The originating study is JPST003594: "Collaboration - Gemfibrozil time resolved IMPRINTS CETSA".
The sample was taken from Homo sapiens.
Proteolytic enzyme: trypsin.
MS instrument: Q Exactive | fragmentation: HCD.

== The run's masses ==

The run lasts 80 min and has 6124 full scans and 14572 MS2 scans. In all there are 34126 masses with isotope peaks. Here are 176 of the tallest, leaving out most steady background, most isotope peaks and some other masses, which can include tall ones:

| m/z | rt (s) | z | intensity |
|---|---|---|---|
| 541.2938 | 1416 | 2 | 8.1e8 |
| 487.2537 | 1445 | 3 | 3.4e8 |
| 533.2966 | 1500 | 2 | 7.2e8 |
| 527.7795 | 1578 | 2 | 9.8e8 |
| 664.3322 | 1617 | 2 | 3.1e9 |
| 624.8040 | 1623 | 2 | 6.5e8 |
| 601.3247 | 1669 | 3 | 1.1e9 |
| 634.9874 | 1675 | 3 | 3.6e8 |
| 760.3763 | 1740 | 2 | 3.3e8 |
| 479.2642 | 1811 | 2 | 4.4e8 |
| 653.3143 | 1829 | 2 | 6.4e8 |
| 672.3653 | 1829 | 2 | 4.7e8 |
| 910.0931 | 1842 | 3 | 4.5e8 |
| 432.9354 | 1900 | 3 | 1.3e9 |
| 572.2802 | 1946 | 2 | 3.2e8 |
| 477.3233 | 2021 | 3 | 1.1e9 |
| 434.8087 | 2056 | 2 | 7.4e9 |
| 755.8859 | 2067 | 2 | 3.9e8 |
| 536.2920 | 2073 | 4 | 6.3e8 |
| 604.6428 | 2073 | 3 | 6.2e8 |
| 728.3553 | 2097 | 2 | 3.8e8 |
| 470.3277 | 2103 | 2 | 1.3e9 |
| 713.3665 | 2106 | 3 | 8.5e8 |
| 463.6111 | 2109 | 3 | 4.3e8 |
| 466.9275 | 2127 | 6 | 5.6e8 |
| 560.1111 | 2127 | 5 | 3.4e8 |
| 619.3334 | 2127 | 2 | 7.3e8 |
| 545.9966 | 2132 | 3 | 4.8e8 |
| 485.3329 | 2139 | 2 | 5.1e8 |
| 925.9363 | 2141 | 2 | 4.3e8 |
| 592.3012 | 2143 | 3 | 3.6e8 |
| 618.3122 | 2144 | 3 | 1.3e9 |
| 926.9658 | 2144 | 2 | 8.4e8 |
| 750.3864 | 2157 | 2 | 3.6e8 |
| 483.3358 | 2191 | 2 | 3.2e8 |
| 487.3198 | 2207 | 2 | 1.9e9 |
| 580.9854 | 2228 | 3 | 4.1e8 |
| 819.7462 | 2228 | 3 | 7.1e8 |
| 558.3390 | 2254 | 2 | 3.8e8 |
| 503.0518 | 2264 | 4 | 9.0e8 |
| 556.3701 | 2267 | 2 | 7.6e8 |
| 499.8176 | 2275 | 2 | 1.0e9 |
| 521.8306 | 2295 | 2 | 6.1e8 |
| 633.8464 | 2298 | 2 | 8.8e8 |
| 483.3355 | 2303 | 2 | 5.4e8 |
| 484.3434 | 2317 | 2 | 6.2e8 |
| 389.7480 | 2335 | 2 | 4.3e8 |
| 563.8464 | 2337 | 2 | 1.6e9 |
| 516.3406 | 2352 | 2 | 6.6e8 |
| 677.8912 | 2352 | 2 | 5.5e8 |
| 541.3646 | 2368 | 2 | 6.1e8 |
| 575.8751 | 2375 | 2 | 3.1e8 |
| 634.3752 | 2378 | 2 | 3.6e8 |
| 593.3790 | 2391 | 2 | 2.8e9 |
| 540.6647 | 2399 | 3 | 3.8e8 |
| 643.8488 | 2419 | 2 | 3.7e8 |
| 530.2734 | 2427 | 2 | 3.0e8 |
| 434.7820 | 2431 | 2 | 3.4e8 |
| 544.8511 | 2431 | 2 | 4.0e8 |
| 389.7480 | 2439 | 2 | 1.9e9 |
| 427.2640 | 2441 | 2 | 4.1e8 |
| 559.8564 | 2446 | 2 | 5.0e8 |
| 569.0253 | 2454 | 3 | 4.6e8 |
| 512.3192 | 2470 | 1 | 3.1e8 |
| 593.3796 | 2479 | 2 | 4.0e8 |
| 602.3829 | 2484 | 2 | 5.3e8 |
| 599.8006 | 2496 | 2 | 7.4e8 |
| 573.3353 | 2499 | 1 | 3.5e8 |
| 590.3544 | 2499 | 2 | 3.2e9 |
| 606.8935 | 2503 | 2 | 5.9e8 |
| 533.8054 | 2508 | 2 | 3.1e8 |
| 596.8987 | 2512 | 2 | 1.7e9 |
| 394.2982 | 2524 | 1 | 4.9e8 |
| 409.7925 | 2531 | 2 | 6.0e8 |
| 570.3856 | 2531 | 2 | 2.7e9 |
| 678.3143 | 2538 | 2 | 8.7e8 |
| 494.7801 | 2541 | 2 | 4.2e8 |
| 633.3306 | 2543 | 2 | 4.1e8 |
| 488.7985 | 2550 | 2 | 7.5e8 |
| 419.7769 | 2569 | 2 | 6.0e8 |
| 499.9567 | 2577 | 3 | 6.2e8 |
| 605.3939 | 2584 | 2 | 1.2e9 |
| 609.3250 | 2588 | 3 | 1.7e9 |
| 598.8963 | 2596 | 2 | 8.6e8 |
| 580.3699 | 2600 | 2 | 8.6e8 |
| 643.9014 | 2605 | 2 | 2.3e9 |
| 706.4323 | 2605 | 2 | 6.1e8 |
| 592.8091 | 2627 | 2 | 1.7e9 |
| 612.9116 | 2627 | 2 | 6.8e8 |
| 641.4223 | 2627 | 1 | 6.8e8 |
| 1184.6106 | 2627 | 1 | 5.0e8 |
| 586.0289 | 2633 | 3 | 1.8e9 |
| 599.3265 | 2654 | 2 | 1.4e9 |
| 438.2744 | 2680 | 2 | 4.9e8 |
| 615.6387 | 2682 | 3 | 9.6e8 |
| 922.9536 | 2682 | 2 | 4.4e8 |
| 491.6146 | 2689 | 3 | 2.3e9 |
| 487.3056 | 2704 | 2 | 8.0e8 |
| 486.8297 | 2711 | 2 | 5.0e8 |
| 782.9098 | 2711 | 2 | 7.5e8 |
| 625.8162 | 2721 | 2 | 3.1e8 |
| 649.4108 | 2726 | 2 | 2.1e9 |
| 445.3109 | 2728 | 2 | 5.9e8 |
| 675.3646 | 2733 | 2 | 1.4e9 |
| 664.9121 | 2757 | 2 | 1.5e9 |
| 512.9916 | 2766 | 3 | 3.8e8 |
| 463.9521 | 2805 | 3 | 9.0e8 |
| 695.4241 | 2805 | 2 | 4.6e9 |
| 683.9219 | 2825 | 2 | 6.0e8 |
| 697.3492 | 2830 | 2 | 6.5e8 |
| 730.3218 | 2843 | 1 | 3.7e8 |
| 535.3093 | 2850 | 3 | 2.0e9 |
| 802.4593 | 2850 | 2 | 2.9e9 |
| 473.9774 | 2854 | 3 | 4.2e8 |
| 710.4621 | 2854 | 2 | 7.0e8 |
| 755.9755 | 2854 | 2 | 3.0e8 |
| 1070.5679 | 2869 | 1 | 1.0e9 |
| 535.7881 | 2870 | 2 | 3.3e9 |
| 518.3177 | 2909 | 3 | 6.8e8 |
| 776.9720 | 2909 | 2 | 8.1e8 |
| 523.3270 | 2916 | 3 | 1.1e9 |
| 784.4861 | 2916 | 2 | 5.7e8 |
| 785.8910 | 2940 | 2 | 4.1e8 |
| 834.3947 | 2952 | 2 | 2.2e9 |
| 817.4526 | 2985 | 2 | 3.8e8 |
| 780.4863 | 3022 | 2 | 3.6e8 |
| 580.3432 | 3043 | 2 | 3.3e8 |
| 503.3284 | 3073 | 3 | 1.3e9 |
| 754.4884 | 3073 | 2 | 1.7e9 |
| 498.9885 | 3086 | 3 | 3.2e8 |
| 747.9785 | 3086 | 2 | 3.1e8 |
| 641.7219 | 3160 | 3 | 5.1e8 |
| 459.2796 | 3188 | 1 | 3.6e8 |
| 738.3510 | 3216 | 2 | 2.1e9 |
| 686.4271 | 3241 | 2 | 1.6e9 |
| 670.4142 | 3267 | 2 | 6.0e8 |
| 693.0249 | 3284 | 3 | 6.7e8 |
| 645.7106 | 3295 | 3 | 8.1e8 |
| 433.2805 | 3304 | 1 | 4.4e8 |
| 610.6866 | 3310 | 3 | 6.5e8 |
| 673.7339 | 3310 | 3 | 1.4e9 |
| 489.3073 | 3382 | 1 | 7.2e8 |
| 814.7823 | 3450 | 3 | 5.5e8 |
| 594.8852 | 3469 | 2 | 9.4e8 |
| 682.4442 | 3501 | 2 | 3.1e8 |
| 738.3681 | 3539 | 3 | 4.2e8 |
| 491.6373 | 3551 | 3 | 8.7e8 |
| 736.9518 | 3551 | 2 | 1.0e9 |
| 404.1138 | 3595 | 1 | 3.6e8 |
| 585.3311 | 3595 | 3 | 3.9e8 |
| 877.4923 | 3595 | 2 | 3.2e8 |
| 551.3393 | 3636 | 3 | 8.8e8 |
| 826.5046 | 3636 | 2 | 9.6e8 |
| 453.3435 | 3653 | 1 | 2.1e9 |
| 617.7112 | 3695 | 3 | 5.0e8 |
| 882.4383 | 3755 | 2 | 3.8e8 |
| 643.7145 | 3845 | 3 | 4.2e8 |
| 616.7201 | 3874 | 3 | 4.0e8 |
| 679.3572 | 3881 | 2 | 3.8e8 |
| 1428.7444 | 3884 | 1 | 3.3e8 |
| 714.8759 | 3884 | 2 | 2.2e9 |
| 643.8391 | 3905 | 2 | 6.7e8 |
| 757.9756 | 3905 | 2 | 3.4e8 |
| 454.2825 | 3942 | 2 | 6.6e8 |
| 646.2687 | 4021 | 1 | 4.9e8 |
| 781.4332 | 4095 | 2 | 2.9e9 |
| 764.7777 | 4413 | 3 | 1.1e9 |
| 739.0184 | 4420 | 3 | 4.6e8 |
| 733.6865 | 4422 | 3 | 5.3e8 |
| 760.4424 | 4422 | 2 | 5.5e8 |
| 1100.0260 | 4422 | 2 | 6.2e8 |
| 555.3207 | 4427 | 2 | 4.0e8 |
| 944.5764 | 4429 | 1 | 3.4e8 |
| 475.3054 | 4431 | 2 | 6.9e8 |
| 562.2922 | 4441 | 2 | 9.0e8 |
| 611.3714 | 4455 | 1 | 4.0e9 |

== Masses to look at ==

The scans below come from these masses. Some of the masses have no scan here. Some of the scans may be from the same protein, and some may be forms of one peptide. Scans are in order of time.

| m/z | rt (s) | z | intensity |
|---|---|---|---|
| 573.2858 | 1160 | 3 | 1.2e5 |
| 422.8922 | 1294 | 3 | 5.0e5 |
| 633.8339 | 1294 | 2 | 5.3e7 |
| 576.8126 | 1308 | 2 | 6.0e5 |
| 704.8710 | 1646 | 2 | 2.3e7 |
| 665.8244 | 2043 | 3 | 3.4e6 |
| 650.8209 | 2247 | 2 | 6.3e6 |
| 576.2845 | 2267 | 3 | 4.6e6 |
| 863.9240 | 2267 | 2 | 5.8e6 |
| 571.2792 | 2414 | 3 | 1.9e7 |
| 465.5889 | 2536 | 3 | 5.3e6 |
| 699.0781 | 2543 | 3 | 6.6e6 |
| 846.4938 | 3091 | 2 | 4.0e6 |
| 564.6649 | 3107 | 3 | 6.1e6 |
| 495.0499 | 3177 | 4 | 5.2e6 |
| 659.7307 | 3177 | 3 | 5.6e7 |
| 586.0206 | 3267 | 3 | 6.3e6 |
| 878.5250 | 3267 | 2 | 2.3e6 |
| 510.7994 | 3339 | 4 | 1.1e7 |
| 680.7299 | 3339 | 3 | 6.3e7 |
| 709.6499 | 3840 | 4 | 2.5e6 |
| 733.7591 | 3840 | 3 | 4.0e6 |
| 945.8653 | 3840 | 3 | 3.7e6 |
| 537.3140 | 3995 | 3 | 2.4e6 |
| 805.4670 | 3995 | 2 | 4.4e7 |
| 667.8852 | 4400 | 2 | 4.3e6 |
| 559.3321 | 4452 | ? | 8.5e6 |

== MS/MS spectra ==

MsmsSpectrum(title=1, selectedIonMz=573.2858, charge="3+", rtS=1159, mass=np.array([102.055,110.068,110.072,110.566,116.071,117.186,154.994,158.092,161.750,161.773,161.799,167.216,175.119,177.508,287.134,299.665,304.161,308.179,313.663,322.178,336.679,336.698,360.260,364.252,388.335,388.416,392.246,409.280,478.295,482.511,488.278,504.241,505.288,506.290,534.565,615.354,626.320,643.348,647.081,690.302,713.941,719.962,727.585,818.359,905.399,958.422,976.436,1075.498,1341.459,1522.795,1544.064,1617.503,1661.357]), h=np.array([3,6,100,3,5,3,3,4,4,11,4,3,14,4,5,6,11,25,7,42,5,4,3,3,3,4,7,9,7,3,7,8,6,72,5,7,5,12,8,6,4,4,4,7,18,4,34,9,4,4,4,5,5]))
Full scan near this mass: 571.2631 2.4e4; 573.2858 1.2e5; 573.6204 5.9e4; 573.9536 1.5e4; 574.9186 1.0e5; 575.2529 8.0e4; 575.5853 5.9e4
Annotated peaks: 175.119 (y1), 304.161 (y2), 504.241 (y4), 690.302 (y6), 818.359 (y8), 905.399 (y9), 976.436 (y10), 1075.498 (y11), 392.246 (b1), 506.290 (b2), 643.348 (b3), 322.178 (b3++), 158.092 (y1-NH3), 287.134 (y2-NH3), 958.422 (y10-H2O), 488.278 (b2-H2O), 626.320 (b3-NH3), 313.663 (b3-NH3++), 364.252 (a1), 478.295 (a2), 615.354 (a3), 102.055 (immonium E), 110.072 (immonium H)
Putative IDs:
  [TMTpro]-SNHVASGAGEAEER, 0.99

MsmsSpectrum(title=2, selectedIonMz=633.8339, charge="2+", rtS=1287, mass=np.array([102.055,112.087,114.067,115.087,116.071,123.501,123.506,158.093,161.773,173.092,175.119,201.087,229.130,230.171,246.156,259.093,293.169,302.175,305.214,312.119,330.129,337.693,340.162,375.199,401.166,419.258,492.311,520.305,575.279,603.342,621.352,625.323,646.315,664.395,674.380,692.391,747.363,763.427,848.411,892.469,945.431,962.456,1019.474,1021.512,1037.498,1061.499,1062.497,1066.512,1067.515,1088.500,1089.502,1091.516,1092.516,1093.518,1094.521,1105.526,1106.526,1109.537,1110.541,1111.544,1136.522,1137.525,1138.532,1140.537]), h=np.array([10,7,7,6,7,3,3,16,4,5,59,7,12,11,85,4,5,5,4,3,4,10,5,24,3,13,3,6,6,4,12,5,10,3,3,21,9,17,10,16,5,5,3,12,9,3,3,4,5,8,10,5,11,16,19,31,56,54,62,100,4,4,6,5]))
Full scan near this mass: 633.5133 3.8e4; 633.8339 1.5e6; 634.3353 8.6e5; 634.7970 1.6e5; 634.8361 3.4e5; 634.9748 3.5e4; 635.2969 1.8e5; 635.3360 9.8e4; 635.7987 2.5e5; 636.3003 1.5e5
Annotated peaks: 175.119 (y1), 246.156 (y2), 375.199 (y3), 575.279 (y5), 646.315 (y6), 747.363 (y7), 848.411 (y8), 419.258 (b1), 520.305 (b2), 621.352 (b3), 692.391 (b4), 763.427 (b5), 892.469 (b6), 1021.512 (b7), 158.093 (y1-NH3), 229.130 (y2-NH3), 603.342 (b3-H2O), 674.380 (b4-H2O), 492.311 (a2), 664.395 (a4), 625.323 (prec-NH3++), 312.119 (internal AEE-H2O), 330.129 (internal AEE), 401.166 (internal AAEE), 102.055 (immonium E), 112.087 (immonium R-NH3), 305.214 (whole tag)
Putative IDs:
  [TMTpro]-NTTAAEEAR, 0.99

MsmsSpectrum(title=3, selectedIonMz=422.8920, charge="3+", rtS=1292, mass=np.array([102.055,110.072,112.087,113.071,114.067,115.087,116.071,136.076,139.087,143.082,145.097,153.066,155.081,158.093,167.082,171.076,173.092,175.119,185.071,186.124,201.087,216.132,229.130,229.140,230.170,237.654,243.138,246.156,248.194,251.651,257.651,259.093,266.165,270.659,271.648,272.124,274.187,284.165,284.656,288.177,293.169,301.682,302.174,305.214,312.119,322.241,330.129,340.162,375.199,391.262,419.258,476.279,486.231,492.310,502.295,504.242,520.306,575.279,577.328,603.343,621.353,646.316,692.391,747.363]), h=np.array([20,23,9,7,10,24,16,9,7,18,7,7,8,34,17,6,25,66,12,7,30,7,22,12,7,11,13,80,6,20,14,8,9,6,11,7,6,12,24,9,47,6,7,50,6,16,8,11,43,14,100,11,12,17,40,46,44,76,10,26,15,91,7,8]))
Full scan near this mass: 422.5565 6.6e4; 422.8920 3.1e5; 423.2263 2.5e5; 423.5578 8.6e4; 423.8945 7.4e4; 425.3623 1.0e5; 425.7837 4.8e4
The same neutral mass as scan 2, in a different charge state and at about the same time. The peaks in common include scan 2's b3, b4, y1, y2, y3, y5, y6 and y7.
Annotated peaks: 175.119 (y1), 246.156 (y2), 375.199 (y3), 504.242 (y4), 575.279 (y5), 646.316 (y6), 747.363 (y7), 419.258 (b1), 520.306 (b2), 621.353 (b3), 692.391 (b4), 158.093 (y1-NH3), 229.130 (y2-NH3), 486.231 (y4-H2O), 502.295 (b2-H2O), 603.343 (b3-H2O), 391.262 (a1), 492.310 (a2), 115.087 (internal AA-CO), 143.082 (internal AA), 145.097 (internal TA-CO), 155.081 (internal TA-H2O), 173.092 (internal TA), 201.087 (internal AE), 259.093 (internal EE), 272.124 (internal AAE), 312.119 (internal AEE-H2O), 330.129 (internal AEE), 102.055 (immonium E), 112.087 (immonium R-NH3), 305.214 (whole tag)
Putative IDs:
  [TMTpro]-NTTAAEEAR, 0.99

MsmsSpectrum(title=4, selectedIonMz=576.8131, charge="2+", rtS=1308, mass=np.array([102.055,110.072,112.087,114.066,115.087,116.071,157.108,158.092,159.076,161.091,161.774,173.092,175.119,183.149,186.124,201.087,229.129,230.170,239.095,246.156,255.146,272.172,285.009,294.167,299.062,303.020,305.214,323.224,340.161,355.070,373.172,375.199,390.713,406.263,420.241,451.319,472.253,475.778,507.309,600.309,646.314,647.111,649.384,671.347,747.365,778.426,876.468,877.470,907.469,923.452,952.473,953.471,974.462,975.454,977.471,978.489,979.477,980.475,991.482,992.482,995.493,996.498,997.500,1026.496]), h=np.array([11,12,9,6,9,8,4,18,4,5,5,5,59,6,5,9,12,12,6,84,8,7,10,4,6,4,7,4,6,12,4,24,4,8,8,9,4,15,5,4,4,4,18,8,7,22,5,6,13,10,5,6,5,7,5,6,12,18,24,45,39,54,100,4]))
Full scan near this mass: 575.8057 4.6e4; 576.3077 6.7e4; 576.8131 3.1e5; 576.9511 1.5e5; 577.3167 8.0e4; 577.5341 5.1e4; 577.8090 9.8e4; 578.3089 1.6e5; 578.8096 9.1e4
Against scan 2, this peptide measures about 114.04 Da lighter. Shared peaks include that scan's y1, y2, y3, y6 and y7. Moved by the same mass: scan 2's b2 to 406.263 (b1 here), b3 to 507.309 (b2 here), b5 to 649.384 (b4 here), b6 to 778.426 (b5 here), b7 to 907.469 (b6 here).
Annotated peaks: 175.119 (y1), 246.156 (y2), 375.199 (y3), 646.314 (y6), 747.365 (y7), 406.263 (b1), 507.309 (b2), 649.384 (b4), 778.426 (b5), 907.469 (b6), 157.108 (y1-H2O), 158.092 (y1-NH3), 229.129 (y2-NH3), 373.172 (internal TAAE), 102.055 (immonium E), 112.087 (immonium R-NH3), 305.214 (whole tag)
Putative IDs:
  [TMTpro]-TTAAEEAR, 0.99

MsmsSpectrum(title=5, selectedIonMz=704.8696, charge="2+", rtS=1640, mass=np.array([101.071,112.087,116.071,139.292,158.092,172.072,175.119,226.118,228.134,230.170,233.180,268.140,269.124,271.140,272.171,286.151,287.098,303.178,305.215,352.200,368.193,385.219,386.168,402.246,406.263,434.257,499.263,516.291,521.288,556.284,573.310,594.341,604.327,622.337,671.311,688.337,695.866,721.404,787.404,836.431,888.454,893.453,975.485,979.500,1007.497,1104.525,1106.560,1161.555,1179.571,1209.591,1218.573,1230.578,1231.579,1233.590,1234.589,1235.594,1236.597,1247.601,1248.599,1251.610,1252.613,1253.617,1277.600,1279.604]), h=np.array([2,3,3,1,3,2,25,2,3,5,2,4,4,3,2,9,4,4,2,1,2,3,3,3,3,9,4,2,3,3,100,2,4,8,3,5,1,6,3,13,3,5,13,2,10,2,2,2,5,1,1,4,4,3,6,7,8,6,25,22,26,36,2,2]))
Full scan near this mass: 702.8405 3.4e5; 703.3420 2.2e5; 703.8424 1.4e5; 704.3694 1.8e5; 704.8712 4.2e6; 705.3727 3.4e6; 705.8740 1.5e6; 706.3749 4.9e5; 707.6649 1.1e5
Annotated peaks: 175.119 (y1), 303.178 (y2), 402.246 (y3), 516.291 (y4), 573.310 (y5), 688.337 (y6), 787.404 (y7), 888.454 (y8), 975.485 (y9), 434.257 (b1), 521.288 (b2), 622.337 (b3), 721.404 (b4), 836.431 (b5), 893.453 (b6), 1007.497 (b7), 1106.560 (b8), 158.092 (y1-NH3), 286.151 (y2-NH3), 385.219 (y3-NH3), 499.263 (y4-NH3), 556.284 (y5-NH3), 671.311 (y6-NH3), 604.327 (b3-H2O), 406.263 (a1), 594.341 (a3), 979.500 (a7), 695.866 (prec-H2O++), 172.072 (internal GN), 228.134 (internal VQ), 271.140 (internal GNV), 287.098 (internal DGN), 386.168 (internal VDGN), 101.071 (immonium Q), 112.087 (immonium R-NH3), 305.215 (whole tag)
Putative IDs:
  [TMTpro]-ESTVDGNVQR, 0.99

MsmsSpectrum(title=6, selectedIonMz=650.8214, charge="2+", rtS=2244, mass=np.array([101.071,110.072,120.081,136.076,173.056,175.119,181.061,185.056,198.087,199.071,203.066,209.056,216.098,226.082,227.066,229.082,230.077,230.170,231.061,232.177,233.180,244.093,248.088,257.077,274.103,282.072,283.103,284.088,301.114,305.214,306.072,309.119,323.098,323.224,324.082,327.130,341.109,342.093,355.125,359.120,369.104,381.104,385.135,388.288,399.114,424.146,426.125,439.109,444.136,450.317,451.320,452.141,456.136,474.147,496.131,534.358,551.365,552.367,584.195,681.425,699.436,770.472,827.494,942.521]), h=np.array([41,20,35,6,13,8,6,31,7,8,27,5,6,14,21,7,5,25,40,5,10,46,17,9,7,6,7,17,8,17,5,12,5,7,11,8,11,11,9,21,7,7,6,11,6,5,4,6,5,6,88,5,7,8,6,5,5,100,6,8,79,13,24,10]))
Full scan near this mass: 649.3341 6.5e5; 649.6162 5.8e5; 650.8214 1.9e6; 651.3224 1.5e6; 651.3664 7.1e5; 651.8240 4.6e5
Annotated peaks: 451.320 (y1), 552.367 (y2), 699.436 (y3), 770.472 (y4), 827.494 (y5), 942.521 (y6), 231.061 (b2), 359.120 (b3), 474.147 (b4), 534.358 (y2-H2O), 681.425 (y3-H2O), 341.109 (b3-H2O), 342.093 (b3-NH3), 456.136 (b4-H2O), 584.195 (b6-H2O), 203.066 (a2), 173.056 (internal DG), 216.098 (internal DQ-CO), 244.093 (internal DQ), 301.114 (internal QDG), 101.071 (immonium Q), 120.081 (immonium F), 305.214 (whole tag)
Putative IDs:
  DDQDGAFTK[TMTpro], 0.99

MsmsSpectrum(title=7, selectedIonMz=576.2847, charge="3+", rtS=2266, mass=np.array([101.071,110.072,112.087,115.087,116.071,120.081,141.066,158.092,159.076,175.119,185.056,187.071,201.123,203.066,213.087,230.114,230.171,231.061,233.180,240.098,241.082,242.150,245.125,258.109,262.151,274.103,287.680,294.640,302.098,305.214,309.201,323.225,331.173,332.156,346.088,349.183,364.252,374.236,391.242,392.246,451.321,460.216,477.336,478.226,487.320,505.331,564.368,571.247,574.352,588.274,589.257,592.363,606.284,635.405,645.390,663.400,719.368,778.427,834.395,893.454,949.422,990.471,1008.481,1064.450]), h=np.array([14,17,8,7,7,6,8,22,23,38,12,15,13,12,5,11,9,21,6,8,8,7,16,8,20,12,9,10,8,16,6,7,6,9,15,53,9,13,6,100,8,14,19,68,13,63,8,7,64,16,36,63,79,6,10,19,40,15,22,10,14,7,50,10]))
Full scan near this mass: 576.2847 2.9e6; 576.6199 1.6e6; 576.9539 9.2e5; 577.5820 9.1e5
Annotated peaks: 175.119 (y1), 262.151 (y2), 349.183 (y3), 478.226 (y4), 606.284 (y5), 719.368 (y6), 834.395 (y7), 949.422 (y8), 1064.450 (y9), 392.246 (b1), 505.331 (b2), 592.363 (b3), 663.400 (b4), 778.427 (b5), 893.454 (b6), 1008.481 (b7), 158.092 (y1-NH3), 245.125 (y2-NH3), 331.173 (y3-H2O), 332.156 (y3-NH3), 460.216 (y4-H2O), 588.274 (y5-H2O), 589.257 (y5-NH3), 294.640 (y5-H2O++), 487.320 (b2-H2O), 574.352 (b3-H2O), 645.390 (b4-H2O), 990.471 (b7-H2O), 364.252 (a1), 477.336 (a2), 564.368 (a3), 635.405 (a4), 141.066 (internal SA-H2O), 159.076 (internal SA), 187.071 (internal AD), 201.123 (internal IS), 203.066 (internal DD-CO), 230.114 (internal QE-CO), 231.061 (internal DD), 240.098 (internal QE-H2O), 242.150 (internal LQ), 258.109 (internal QE), 274.103 (internal SAD), 302.098 (internal ADD), 346.088 (internal DDD), 101.071 (immonium Q), 112.087 (immonium R-NH3), 305.214 (whole tag)
Putative IDs:
  [TMTpro]-SISADDDLQESSR, 0.99

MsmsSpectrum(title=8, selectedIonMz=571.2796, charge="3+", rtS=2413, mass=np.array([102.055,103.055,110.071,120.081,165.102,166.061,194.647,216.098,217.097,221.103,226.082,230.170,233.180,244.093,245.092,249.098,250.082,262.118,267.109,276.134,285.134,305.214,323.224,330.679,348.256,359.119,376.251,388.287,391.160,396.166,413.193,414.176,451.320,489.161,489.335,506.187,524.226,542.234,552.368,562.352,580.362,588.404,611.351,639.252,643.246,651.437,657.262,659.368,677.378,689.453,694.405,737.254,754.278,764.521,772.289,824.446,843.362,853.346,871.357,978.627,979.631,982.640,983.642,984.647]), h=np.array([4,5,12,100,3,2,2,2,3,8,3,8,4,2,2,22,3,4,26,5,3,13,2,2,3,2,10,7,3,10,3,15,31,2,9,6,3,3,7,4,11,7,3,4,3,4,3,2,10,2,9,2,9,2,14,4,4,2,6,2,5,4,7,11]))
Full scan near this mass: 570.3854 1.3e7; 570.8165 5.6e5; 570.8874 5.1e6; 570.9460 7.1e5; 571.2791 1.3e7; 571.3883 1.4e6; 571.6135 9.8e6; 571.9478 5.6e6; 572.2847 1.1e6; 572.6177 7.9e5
Annotated peaks: 451.320 (y1), 580.362 (y2), 694.405 (y3), 267.109 (b2), 414.176 (b3), 542.234 (b4), 657.262 (b5), 772.289 (b6), 871.357 (b7), 562.352 (y2-H2O), 677.378 (y3-NH3), 824.446 (y4-NH3), 249.098 (b2-H2O), 396.166 (b3-H2O), 524.226 (b4-H2O), 639.252 (b5-H2O), 754.278 (b6-H2O), 853.346 (b7-H2O), 102.055 (a1), 843.362 (a7), 216.098 (internal QD-CO), 244.093 (internal QD), 262.118 (internal FN), 276.134 (internal FQ), 285.134 (internal HF), 359.119 (internal QDD), 391.160 (internal FQD), 413.193 (internal HFQ), 506.187 (internal FQDD), 110.071 (immonium H), 120.081 (immonium F), 305.214 (whole tag)
Putative IDs:
  EHFQDDVFNEK[TMTpro], 0.99

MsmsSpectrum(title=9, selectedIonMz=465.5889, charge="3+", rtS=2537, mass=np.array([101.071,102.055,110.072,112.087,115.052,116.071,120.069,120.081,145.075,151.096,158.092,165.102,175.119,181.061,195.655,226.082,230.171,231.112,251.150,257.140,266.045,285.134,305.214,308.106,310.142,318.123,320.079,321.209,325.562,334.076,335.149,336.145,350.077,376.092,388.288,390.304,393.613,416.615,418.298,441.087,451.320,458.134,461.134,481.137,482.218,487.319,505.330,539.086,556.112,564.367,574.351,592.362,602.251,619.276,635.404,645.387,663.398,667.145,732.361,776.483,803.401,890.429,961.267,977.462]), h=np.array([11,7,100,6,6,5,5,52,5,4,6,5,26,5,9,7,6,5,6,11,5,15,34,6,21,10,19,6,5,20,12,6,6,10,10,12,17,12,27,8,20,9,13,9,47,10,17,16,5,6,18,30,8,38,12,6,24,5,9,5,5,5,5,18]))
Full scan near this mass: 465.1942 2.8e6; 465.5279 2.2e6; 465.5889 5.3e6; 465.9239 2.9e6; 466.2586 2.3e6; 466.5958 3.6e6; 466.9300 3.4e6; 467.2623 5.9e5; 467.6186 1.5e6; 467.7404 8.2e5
Annotated peaks: 175.119 (y1), 335.149 (y2), 482.218 (y3), 619.276 (y4), 310.142 (y4++), 732.361 (y5), 803.401 (y6), 890.429 (y7), 977.462 (y8), 418.298 (b1), 505.330 (b2), 592.362 (b3), 663.398 (b4), 776.483 (b5), 158.092 (y1-NH3), 318.123 (y2-NH3), 602.251 (y4-NH3), 487.319 (b2-H2O), 574.351 (b3-H2O), 645.387 (b4-H2O), 390.304 (a1), 564.367 (a3), 635.404 (a4), 251.150 (internal LH), 257.140 (internal HF-CO), 285.134 (internal HF), 308.106 (internal FC[Carbamidomethyl]), 110.072 (immonium H), 112.087 (immonium R-NH3), 120.081 (immonium F), 305.214 (whole tag)
Putative IDs:
  [TMTpro]-ISSALHFC[Carbamidomethyl]R, 0.99

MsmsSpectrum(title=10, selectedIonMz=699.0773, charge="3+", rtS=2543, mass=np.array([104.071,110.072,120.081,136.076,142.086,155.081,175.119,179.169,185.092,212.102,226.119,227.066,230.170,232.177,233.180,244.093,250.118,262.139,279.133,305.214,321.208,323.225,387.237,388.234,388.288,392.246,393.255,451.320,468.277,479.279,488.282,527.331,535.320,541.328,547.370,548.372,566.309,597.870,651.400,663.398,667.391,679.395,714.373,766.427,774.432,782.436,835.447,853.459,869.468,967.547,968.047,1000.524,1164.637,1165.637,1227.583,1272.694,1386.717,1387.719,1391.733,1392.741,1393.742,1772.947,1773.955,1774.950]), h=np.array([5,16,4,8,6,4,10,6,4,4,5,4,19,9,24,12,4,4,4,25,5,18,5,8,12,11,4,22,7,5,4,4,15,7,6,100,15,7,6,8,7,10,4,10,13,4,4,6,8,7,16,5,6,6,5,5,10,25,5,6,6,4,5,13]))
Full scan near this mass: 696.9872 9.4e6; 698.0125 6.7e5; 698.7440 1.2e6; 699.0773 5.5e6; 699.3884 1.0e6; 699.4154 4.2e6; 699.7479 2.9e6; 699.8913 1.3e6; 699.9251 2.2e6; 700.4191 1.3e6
Annotated peaks: 451.320 (y1), 548.372 (y2), 663.398 (y3), 392.246 (b1), 479.279 (b2), 566.309 (b3), 679.395 (b4), 766.427 (b5), 853.459 (b6), 1000.524 (b7), 774.432 (b9++), 835.447 (b6-H2O), 651.400 (a4), 782.436 (internal SFK[TMTpro]D), 120.081 (immonium F), 305.214 (whole tag)
Putative IDs:
  [TMTpro]-SSSISSFK[TMTpro]DPK[TMTpro], 0.99

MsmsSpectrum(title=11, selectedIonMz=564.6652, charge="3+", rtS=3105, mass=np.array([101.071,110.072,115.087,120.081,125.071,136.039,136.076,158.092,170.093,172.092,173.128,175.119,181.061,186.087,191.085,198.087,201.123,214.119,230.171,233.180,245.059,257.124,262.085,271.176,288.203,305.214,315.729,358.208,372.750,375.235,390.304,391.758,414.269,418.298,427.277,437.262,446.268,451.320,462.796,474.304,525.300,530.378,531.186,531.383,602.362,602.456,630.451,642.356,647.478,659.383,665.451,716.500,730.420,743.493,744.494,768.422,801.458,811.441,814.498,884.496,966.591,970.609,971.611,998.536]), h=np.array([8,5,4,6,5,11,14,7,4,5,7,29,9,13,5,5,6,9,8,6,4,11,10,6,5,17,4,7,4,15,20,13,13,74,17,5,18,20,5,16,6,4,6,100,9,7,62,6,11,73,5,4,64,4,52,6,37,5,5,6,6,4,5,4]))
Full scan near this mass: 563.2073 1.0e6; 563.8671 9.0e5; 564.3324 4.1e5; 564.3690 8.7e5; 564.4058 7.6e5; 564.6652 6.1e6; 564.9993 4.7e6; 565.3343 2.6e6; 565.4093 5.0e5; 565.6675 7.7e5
Annotated peaks: 175.119 (y1), 288.203 (y2), 375.235 (y3), 474.304 (y4), 602.362 (y5), 659.383 (y6), 730.420 (y7), 801.458 (y8), 418.298 (b1), 531.383 (b2), 630.451 (b3), 744.494 (b4), 158.092 (y1-NH3), 271.176 (y2-NH3), 358.208 (y3-NH3), 642.356 (y6-NH3), 884.496 (y9-CH4SO), 998.536 (y10-CH4SO), 390.304 (a1), 602.456 (a3), 716.500 (a4), 173.128 (internal SI-CO), 186.087 (internal GQ), 201.123 (internal SI), 214.119 (internal VN), 257.124 (internal AGQ), 262.085 (internal NM[Oxidation]), 101.071 (immonium Q), 305.214 (whole tag)
Putative IDs:
  [TMTpro]-ILVNM[Oxidation]AAGQVSIR, 0.99

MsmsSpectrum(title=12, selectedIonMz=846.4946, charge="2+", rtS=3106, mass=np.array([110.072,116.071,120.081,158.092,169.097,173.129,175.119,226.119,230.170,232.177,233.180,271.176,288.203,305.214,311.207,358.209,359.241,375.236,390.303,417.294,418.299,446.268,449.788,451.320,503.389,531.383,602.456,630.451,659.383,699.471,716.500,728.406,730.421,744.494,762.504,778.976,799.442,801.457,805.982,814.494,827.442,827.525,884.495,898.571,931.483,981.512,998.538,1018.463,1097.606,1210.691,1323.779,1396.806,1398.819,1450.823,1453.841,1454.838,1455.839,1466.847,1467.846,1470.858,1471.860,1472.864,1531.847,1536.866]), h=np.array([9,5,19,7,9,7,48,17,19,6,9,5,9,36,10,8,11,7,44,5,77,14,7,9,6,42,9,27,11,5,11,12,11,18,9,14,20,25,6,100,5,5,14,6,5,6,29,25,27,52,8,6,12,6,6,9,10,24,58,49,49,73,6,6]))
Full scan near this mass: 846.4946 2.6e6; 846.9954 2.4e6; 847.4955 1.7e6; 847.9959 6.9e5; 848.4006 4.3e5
The same neutral mass as scan 11, at another charge and at about the same time. Shared peaks include scan 11's b3, b4, y1, y2, y3, y6, y7 and y8.
Annotated peaks: 175.119 (y1), 288.203 (y2), 375.236 (y3), 659.383 (y6), 730.421 (y7), 801.457 (y8), 418.299 (b1), 531.383 (b2), 630.451 (b3), 744.494 (b4), 158.092 (y1-NH3), 271.176 (y2-NH3), 358.209 (y3-NH3), 884.495 (y9-CH4SO), 998.538 (y10-CH4SO), 1097.606 (y11-CH4SO), 1210.691 (y12-CH4SO), 898.571 (b6-CH4SO), 390.303 (a1), 503.389 (a2), 602.456 (a3), 716.500 (a4), 814.494 (prec-CH4SO++), 305.214 (whole tag)
Putative IDs:
  [TMTpro]-ILVNM[Oxidation]AAGQVSIR, 0.99

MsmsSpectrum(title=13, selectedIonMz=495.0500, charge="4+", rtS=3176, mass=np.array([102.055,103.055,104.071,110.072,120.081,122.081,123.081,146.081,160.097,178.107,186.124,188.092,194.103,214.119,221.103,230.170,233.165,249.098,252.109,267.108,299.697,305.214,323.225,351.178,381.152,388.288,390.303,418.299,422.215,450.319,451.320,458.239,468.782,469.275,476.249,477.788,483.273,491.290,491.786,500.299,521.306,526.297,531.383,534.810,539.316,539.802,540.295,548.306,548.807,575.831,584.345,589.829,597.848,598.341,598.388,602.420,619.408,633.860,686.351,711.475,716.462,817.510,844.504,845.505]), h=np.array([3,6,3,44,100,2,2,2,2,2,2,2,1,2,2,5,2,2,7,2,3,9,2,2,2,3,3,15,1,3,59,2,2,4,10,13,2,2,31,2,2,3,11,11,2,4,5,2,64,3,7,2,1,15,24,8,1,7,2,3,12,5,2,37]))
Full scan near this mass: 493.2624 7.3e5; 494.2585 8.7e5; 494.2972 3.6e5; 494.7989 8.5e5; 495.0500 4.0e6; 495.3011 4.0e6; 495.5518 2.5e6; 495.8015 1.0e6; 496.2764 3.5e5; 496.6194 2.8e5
Annotated peaks: 451.320 (y1), 598.388 (y2), 299.697 (y2++), 711.475 (y3), 418.299 (b1), 531.383 (b2), 602.420 (b3), 716.462 (b4), 845.505 (b5), 491.786 (b6++), 548.807 (b7++), 598.341 (b8++), 633.860 (b9++), 483.273 (b6-NH3++), 539.802 (b7-H2O++), 540.295 (b7-NH3++), 589.829 (b8-NH3++), 390.303 (a1), 817.510 (a5), 186.124 (internal NV-CO), 214.119 (internal NV), 249.098 (internal EH-H2O), 252.109 (internal HN), 267.108 (internal EH), 351.178 (internal HNV), 381.152 (internal NEH), 422.215 (internal HNVA), 102.055 (immonium E), 110.072 (immonium H), 120.081 (immonium F), 305.214 (whole tag)
Putative IDs:
  [TMTpro]-ILANEHNVALFK[TMTpro], 0.99

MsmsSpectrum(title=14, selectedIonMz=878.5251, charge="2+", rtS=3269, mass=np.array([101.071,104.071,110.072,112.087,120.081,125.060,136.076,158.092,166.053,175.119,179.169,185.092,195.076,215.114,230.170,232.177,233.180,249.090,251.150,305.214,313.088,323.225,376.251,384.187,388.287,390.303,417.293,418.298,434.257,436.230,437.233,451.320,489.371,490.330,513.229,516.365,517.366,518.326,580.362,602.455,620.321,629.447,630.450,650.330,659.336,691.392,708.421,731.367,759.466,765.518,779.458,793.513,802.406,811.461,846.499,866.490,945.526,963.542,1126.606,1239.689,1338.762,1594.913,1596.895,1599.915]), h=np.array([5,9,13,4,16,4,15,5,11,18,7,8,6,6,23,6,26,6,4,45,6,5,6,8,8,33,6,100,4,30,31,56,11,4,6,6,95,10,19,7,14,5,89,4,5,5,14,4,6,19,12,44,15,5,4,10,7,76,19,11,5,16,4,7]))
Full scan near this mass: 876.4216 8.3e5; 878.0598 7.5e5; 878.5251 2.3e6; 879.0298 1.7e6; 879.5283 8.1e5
Annotated peaks: 451.320 (y1), 580.362 (y2), 708.421 (y3), 779.458 (y4), 866.490 (y5), 963.542 (y6), 1126.606 (y7), 1239.689 (y8), 1338.762 (y9), 418.298 (b1), 517.366 (b2), 630.450 (b3), 793.513 (b4), 691.392 (y3-NH3), 945.526 (y6-H2O), 390.303 (a1), 489.371 (a2), 602.455 (a3), 765.518 (a4), 185.092 (internal PS), 384.187 (internal PSAQ), 513.229 (internal PSAQE), 101.071 (immonium Q), 136.076 (immonium Y), 305.214 (whole tag)
Putative IDs:
  [TMTpro]-LVLYPSAQEK[TMTpro], 0.99

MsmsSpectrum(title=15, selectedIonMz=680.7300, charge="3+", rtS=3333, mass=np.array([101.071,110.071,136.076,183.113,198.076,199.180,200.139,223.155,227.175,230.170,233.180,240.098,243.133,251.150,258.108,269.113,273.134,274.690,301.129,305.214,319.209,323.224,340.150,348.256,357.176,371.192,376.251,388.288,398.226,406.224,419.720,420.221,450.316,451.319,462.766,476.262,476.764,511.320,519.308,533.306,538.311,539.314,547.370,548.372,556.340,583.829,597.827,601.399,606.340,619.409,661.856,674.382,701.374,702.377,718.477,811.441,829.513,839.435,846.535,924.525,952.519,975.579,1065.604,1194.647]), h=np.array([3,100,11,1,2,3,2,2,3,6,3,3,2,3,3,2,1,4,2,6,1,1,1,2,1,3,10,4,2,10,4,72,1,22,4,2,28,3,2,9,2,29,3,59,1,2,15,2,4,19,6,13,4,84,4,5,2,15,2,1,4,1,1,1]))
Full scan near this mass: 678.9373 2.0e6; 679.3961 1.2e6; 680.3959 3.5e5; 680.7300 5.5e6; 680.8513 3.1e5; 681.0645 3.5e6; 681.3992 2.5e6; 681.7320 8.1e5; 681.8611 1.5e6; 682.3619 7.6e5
Annotated peaks: 451.319 (y1), 548.372 (y2), 274.690 (y2++), 619.409 (y3), 718.477 (y4), 846.535 (y5), 975.579 (y6), 376.251 (b1), 539.314 (b2), 702.377 (b3), 839.435 (b4), 420.221 (b4++), 952.519 (b5), 476.764 (b5++), 1065.604 (b6), 533.306 (b6++), 1194.647 (b7), 597.827 (b7++), 661.856 (b8++), 601.399 (y3-H2O), 829.513 (y5-NH3), 348.256 (a1), 511.320 (a2), 674.382 (a3), 811.441 (a4), 924.525 (a5), 199.180 (internal LL-CO), 223.155 (internal HL-CO), 227.175 (internal LL), 240.098 (internal EQ-H2O), 243.133 (internal LE), 251.150 (internal HL), 258.108 (internal EQ), 273.134 (internal YH-CO), 301.129 (internal YH), 357.176 (internal EQV), 371.192 (internal LEQ), 101.071 (immonium Q), 110.071 (immonium H), 136.076 (immonium Y), 305.214 (whole tag)
Putative IDs:
  [TMTpro]-AYYHLLEQVAPK[TMTpro], 0.99

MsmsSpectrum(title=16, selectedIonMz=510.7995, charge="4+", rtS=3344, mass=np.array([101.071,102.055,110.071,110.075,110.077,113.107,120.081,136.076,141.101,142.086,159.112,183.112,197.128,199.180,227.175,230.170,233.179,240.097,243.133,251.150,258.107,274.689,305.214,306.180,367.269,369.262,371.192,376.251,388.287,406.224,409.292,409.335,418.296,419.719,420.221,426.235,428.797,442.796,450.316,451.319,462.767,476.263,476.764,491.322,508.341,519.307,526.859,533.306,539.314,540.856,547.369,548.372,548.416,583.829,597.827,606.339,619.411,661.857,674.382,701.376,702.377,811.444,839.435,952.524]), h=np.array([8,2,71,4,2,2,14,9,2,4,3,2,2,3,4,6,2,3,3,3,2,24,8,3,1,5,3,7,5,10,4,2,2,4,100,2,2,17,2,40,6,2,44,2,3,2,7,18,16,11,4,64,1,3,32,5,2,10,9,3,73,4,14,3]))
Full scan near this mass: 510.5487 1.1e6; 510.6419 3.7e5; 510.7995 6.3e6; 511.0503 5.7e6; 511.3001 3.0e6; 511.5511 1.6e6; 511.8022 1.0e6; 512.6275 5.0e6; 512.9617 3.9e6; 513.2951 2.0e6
Same neutral mass as scan 15, in a different charge state and at about the same time. The peaks in common include scan 15's b5++, b6++, b7++, b8++, y1, y2, y2++ and y3.
Annotated peaks: 451.319 (y1), 548.372 (y2), 274.689 (y2++), 619.411 (y3), 376.251 (b1), 539.314 (b2), 702.377 (b3), 839.435 (b4), 420.221 (b4++), 952.524 (b5), 476.764 (b5++), 533.306 (b6++), 597.827 (b7++), 661.857 (b8++), 674.382 (a3), 811.444 (a4), 199.180 (internal LL-CO), 227.175 (internal LL), 240.097 (internal EQ-H2O), 243.133 (internal LE), 251.150 (internal HL), 258.107 (internal EQ), 371.192 (internal LEQ), 101.071 (immonium Q), 102.055 (immonium E), 110.071 (immonium H), 136.076 (immonium Y), 305.214 (whole tag)
Putative IDs:
  [TMTpro]-AYYHLLEQVAPK[TMTpro], 0.99

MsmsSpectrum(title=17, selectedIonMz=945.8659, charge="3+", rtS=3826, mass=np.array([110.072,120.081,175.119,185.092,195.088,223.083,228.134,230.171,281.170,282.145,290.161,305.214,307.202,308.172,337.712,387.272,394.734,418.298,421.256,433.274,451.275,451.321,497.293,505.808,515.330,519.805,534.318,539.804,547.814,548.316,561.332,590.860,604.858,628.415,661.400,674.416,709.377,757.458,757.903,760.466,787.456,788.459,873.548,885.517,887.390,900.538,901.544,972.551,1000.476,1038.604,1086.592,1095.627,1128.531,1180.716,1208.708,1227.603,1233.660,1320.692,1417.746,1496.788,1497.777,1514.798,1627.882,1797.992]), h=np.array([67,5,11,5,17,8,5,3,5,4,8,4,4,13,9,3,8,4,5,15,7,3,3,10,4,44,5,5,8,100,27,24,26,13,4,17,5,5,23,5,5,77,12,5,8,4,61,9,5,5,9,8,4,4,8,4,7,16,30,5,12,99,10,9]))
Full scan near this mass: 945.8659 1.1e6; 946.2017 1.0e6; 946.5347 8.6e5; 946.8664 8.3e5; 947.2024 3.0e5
Annotated peaks: 175.119 (y1), 387.272 (y3), 515.330 (y4), 628.415 (y5), 757.458 (y6), 885.517 (y7), 972.551 (y8), 1086.592 (y9), 1233.660 (y10), 1320.692 (y11), 1417.746 (y12), 709.377 (y12++), 1514.798 (y13), 757.903 (y13++), 1627.882 (y14), 1797.992 (y16), 433.274 (b1), 561.332 (b2), 674.416 (b3), 788.459 (b4), 901.544 (b5), 1038.604 (b6), 519.805 (b6++), 1095.627 (b7), 548.316 (b7++), 1208.708 (b8), 604.858 (b8++), 661.400 (b9++), 1496.788 (y13-H2O), 1497.777 (y13-NH3), 539.804 (b7-NH3++), 760.466 (a4), 873.548 (a5), 1180.716 (a8), 185.092 (internal PS), 195.088 (internal HG), 228.134 (internal LN), 282.145 (internal PPS), 308.172 (internal IHG), 421.256 (internal IHGL), 110.072 (immonium H), 120.081 (immonium F), 305.214 (whole tag)
Putative IDs:
  [TMTpro]-QQLNIHGLLPPSFNSQEIQVLR, 0.99

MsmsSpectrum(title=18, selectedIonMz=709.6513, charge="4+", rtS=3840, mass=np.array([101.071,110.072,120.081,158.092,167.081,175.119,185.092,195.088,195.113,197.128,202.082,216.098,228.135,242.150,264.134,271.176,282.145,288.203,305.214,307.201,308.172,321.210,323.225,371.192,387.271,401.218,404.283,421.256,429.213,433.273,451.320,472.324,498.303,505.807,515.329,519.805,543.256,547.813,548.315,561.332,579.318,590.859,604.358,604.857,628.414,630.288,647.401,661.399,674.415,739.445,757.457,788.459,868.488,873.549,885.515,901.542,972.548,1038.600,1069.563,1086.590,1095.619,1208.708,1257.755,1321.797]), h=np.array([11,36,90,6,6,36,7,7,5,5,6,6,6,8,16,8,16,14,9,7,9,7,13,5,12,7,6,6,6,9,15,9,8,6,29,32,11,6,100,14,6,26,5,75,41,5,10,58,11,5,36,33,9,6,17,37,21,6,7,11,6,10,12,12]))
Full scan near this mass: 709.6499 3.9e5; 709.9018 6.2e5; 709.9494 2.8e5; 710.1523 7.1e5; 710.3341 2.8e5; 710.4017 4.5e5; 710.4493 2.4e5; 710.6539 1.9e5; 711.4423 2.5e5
Same neutral mass as scan 17, at another charge and at about the same time. Recurring here: scan 17's y1, y3, y4, y5, y6, y7, y8 and y9.
Annotated peaks: 175.119 (y1), 288.203 (y2), 387.271 (y3), 515.329 (y4), 628.414 (y5), 757.457 (y6), 885.515 (y7), 972.548 (y8), 1086.590 (y9), 433.273 (b1), 561.332 (b2), 674.415 (b3), 788.459 (b4), 901.542 (b5), 1038.600 (b6), 519.805 (b6++), 1095.619 (b7), 548.315 (b7++), 1208.708 (b8), 604.857 (b8++), 1321.797 (b9), 661.399 (b9++), 158.092 (y1-NH3), 271.176 (y2-NH3), 498.303 (y4-NH3), 739.445 (y6-H2O), 868.488 (y7-NH3), 1069.563 (y9-NH3), 873.549 (a5), 167.081 (internal PS-H2O), 185.092 (internal PS), 195.088 (internal HG), 195.113 (internal PP), 202.082 (internal NS), 216.098 (internal SQ), 228.135 (internal LN), 242.150 (internal QL), 264.134 (internal PPS-H2O), 282.145 (internal PPS), 308.172 (internal IHG), 371.192 (internal QEI), 421.256 (internal IHGL), 429.213 (internal PPSF), 543.256 (internal PPSFN), 630.288 (internal PPSFNS), 101.071 (immonium Q), 110.072 (immonium H), 120.081 (immonium F), 305.214 (whole tag)
Putative IDs:
  [TMTpro]-QQLNIHGLLPPSFNSQEIQVLR, 0.99

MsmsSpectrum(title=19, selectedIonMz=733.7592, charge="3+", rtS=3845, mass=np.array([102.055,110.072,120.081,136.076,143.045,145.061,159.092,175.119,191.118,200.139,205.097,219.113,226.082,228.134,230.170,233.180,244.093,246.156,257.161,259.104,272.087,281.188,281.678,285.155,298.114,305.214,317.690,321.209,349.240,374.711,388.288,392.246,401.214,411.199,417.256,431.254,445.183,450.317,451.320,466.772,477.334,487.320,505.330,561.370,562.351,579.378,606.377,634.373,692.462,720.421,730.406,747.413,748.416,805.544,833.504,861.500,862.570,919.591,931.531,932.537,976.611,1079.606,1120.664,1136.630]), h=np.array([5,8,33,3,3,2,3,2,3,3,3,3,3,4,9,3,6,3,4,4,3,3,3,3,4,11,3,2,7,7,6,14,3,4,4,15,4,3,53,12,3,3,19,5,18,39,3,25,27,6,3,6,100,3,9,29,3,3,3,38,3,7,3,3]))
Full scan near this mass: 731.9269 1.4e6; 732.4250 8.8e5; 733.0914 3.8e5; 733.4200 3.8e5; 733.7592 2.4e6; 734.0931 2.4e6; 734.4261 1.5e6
Annotated peaks: 451.320 (y1), 579.378 (y2), 692.462 (y3), 805.544 (y4), 862.570 (y5), 919.591 (y6), 976.611 (y7), 1120.664 (y9), 392.246 (b1), 505.330 (b2), 634.373 (b3), 748.416 (b4), 861.500 (b5), 932.537 (b6), 1079.606 (b7), 1136.630 (b8), 561.370 (y2-H2O), 562.351 (y2-NH3), 281.678 (y2-NH3++), 487.320 (b2-H2O), 730.406 (b4-H2O), 477.334 (a2), 606.377 (a3), 720.421 (a4), 833.504 (a5), 145.061 (internal GS), 191.118 (internal AF-CO), 200.139 (internal NI-CO), 205.097 (internal FG), 219.113 (internal AF), 226.082 (internal EN-H2O), 228.134 (internal NI), 244.093 (internal EN), 259.104 (internal GSGG), 285.155 (internal GGGL), 102.055 (immonium E), 120.081 (immonium F), 305.214 (whole tag)
Putative IDs:
  [TMTpro]-SIENIAFGSGGGLLQK[TMTpro], 0.99

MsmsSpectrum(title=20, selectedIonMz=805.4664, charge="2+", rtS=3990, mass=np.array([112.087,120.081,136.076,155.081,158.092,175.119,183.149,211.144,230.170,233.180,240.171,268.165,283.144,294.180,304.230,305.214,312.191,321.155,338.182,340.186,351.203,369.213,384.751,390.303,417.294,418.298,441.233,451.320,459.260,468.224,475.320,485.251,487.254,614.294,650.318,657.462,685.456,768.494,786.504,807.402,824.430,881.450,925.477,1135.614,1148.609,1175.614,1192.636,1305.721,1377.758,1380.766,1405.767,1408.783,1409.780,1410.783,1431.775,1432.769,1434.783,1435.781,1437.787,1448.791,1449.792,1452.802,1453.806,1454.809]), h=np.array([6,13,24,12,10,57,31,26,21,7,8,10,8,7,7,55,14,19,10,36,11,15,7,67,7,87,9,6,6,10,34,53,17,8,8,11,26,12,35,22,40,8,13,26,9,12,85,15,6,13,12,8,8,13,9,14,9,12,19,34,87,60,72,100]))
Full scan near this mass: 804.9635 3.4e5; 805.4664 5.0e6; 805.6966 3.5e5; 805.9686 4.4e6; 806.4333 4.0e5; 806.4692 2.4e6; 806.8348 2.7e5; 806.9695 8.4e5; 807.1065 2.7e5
Annotated peaks: 175.119 (y1), 338.182 (y2), 485.251 (y3), 614.294 (y4), 824.430 (y6), 925.477 (y7), 1135.614 (y9), 1192.636 (y10), 418.298 (b1), 475.320 (b2), 685.456 (b4), 786.504 (b5), 158.092 (y1-NH3), 321.155 (y2-NH3), 468.224 (y3-NH3), 807.402 (y6-NH3), 1175.614 (y10-NH3), 768.494 (b5-H2O), 390.303 (a1), 657.462 (a4), 155.081 (internal GP), 183.149 (internal PI-CO), 211.144 (internal PI), 268.165 (internal GPI), 294.180 (internal PIT-H2O), 312.191 (internal PIT), 340.186 (internal PLE), 369.213 (internal GPIT), 441.233 (internal TPLE), 487.254 (internal PLEF), 650.318 (internal PLEFY), 112.087 (immonium R-NH3), 120.081 (immonium F), 136.076 (immonium Y), 305.214 (whole tag)
Putative IDs:
  [TMTpro]-IGPITPLEFYR, 0.99

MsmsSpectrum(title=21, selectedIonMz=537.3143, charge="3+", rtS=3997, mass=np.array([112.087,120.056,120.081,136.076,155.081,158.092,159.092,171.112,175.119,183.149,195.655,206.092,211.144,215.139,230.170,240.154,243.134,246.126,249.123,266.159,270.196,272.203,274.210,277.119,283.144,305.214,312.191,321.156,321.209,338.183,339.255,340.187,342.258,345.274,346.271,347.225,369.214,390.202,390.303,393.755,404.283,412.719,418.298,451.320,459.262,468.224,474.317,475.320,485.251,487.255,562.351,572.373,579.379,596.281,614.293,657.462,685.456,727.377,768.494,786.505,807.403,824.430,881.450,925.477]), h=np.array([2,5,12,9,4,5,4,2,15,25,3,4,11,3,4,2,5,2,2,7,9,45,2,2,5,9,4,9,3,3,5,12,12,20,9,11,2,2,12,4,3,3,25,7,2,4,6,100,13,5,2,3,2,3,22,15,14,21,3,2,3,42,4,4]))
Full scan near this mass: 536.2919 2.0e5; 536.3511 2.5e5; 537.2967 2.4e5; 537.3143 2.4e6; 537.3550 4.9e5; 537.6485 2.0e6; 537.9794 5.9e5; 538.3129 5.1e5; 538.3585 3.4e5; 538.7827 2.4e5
The same neutral mass as scan 20, in a different charge state and at about the same time. Shared peaks include scan 20's b4, b5, y1, y2, y3, y4, y6 and y7.
Annotated peaks: 175.119 (y1), 338.183 (y2), 485.251 (y3), 614.293 (y4), 727.377 (y5), 824.430 (y6), 412.719 (y6++), 925.477 (y7), 418.298 (b1), 475.320 (b2), 572.373 (b3), 685.456 (b4), 786.505 (b5), 158.092 (y1-NH3), 321.156 (y2-NH3), 468.224 (y3-NH3), 596.281 (y4-H2O), 807.403 (y6-NH3), 768.494 (b5-H2O), 390.303 (a1), 657.462 (a4), 155.081 (internal GP), 183.149 (internal PI-CO), 211.144 (internal PI), 215.139 (internal IT), 243.134 (internal LE), 249.123 (internal EF-CO), 277.119 (internal EF), 312.191 (internal PIT), 340.187 (internal PLE), 369.214 (internal GPIT), 390.202 (internal LEF), 487.255 (internal PLEF), 112.087 (immonium R-NH3), 120.081 (immonium F), 136.076 (immonium Y), 305.214 (whole tag)
Putative IDs:
  [TMTpro]-IGPITPLEFYR, 0.99

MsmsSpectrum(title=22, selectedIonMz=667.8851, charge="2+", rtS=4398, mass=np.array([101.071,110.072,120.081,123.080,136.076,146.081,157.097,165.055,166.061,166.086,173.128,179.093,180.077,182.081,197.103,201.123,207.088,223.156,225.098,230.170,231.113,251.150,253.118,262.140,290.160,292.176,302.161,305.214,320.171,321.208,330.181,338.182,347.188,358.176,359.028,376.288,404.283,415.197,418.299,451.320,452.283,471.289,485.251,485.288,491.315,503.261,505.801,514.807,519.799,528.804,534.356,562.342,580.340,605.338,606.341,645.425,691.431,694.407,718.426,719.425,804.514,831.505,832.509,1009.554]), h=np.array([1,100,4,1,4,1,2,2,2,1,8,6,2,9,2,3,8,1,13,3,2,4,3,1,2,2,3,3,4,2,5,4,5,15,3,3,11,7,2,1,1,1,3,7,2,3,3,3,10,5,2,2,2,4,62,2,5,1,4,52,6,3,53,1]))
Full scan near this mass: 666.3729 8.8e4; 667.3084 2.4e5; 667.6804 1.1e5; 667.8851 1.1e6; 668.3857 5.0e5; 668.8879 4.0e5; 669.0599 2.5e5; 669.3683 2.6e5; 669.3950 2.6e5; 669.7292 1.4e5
Annotated peaks: 166.086 (y1), 503.261 (y4), 404.283 (b1), 491.315 (b2), 606.341 (b3), 719.425 (b4), 832.509 (b5), 485.288 (b6++), 528.804 (b7++), 485.251 (y4-H2O), 519.799 (b7-H2O++), 376.288 (a1), 691.431 (a4), 804.514 (a5), 173.128 (internal SI-CO), 197.103 (internal HS-CO), 201.123 (internal SI), 207.088 (internal HS-H2O), 223.156 (internal LH-CO), 225.098 (internal HS), 251.150 (internal LH), 320.171 (internal LHS-H2O), 338.182 (internal LHS), 110.072 (immonium H), 120.081 (immonium F), 305.214 (whole tag)
Putative IDs:
  [TMTpro]-VSDILHSIF, 0.99

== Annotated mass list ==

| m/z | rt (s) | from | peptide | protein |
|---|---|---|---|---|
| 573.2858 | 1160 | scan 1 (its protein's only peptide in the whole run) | [TMTpro]-SNHVASGAGEAEER | PML (rests on one peptide) |
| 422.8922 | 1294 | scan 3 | [TMTpro]-NTTAAEEAR | IPO5 |
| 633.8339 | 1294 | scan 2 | [TMTpro]-NTTAAEEAR | IPO5 |
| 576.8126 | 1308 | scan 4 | [TMTpro]-TTAAEEAR | IPO5 |
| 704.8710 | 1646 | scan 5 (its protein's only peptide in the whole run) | [TMTpro]-ESTVDGNVQR | ERICH5 (rests on one peptide) |
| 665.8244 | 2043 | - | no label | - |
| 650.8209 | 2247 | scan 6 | DDQDGAFTK[TMTpro] | BLMH |
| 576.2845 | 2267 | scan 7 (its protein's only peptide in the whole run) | [TMTpro]-SISADDDLQESSR | NELFE (rests on one peptide) |
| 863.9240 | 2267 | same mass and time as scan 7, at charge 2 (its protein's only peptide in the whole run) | [TMTpro]-SISADDDLQESSR | NELFE (rests on one peptide) |
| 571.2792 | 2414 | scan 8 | EHFQDDVFNEK[TMTpro] | NAMPT |
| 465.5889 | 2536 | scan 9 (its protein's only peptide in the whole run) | [TMTpro]-ISSALHFC[Carbamidomethyl]R | MMAB (rests on one peptide) |
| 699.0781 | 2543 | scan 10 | [TMTpro]-SSSISSFK[TMTpro]DPK[TMTpro] | LCP1 |
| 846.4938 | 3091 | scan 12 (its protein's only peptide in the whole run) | [TMTpro]-ILVNM[Oxidation]AAGQVSIR | OXSM (rests on one peptide) |
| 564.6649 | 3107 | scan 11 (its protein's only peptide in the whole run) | [TMTpro]-ILVNM[Oxidation]AAGQVSIR | OXSM (rests on one peptide) |
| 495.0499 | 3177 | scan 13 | [TMTpro]-ILANEHNVALFK[TMTpro] | IPO5 |
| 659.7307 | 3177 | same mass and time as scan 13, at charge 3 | [TMTpro]-ILANEHNVALFK[TMTpro] | IPO5 |
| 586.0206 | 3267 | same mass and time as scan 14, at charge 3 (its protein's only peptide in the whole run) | [TMTpro]-LVLYPSAQEK[TMTpro] | PDE12 (rests on one peptide) |
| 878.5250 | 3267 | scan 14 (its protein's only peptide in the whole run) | [TMTpro]-LVLYPSAQEK[TMTpro] | PDE12 (rests on one peptide) |
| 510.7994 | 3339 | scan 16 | [TMTpro]-AYYHLLEQVAPK[TMTpro] | LCP1 |
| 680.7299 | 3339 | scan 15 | [TMTpro]-AYYHLLEQVAPK[TMTpro] | LCP1 |
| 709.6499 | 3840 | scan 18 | [TMTpro]-QQLNIHGLLPPSFNSQEIQVLR | ME1 |
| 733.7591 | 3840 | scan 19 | [TMTpro]-SIENIAFGSGGGLLQK[TMTpro] | NAMPT |
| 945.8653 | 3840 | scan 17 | [TMTpro]-QQLNIHGLLPPSFNSQEIQVLR | ME1 |
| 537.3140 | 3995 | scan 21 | [TMTpro]-IGPITPLEFYR | BLMH |
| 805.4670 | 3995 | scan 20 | [TMTpro]-IGPITPLEFYR | BLMH |
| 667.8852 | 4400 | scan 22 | [TMTpro]-VSDILHSIF | IPO5 (or a close relative) |
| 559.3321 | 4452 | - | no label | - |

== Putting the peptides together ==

- Scans 2, 3, 4, 13 and 22: 4 peptides of Importin-5 (IPO5, O00410). These scans cover residues 51-59, 201-212 and 842-850 of its 1097 residues. 1 of the peptides could also come from a close relative.
- Scans 6, 20 and 21: 2 peptides of Bleomycin hydrolase (BLMH, Q13867). These scans cover residues 245-255 and 383-391 of its 455 residues.
- Scans 8 and 19: 2 peptides of Nicotinamide phosphoribosyltransferase (NAMPT, P43490). These scans cover residues 89-99 and 374-389 of its 491 residues.
- Scans 10, 15 and 16: 2 peptides of Plastin-2 (LCP1, P13796). These scans cover residues 298-309 and 535-545 of its 627 residues.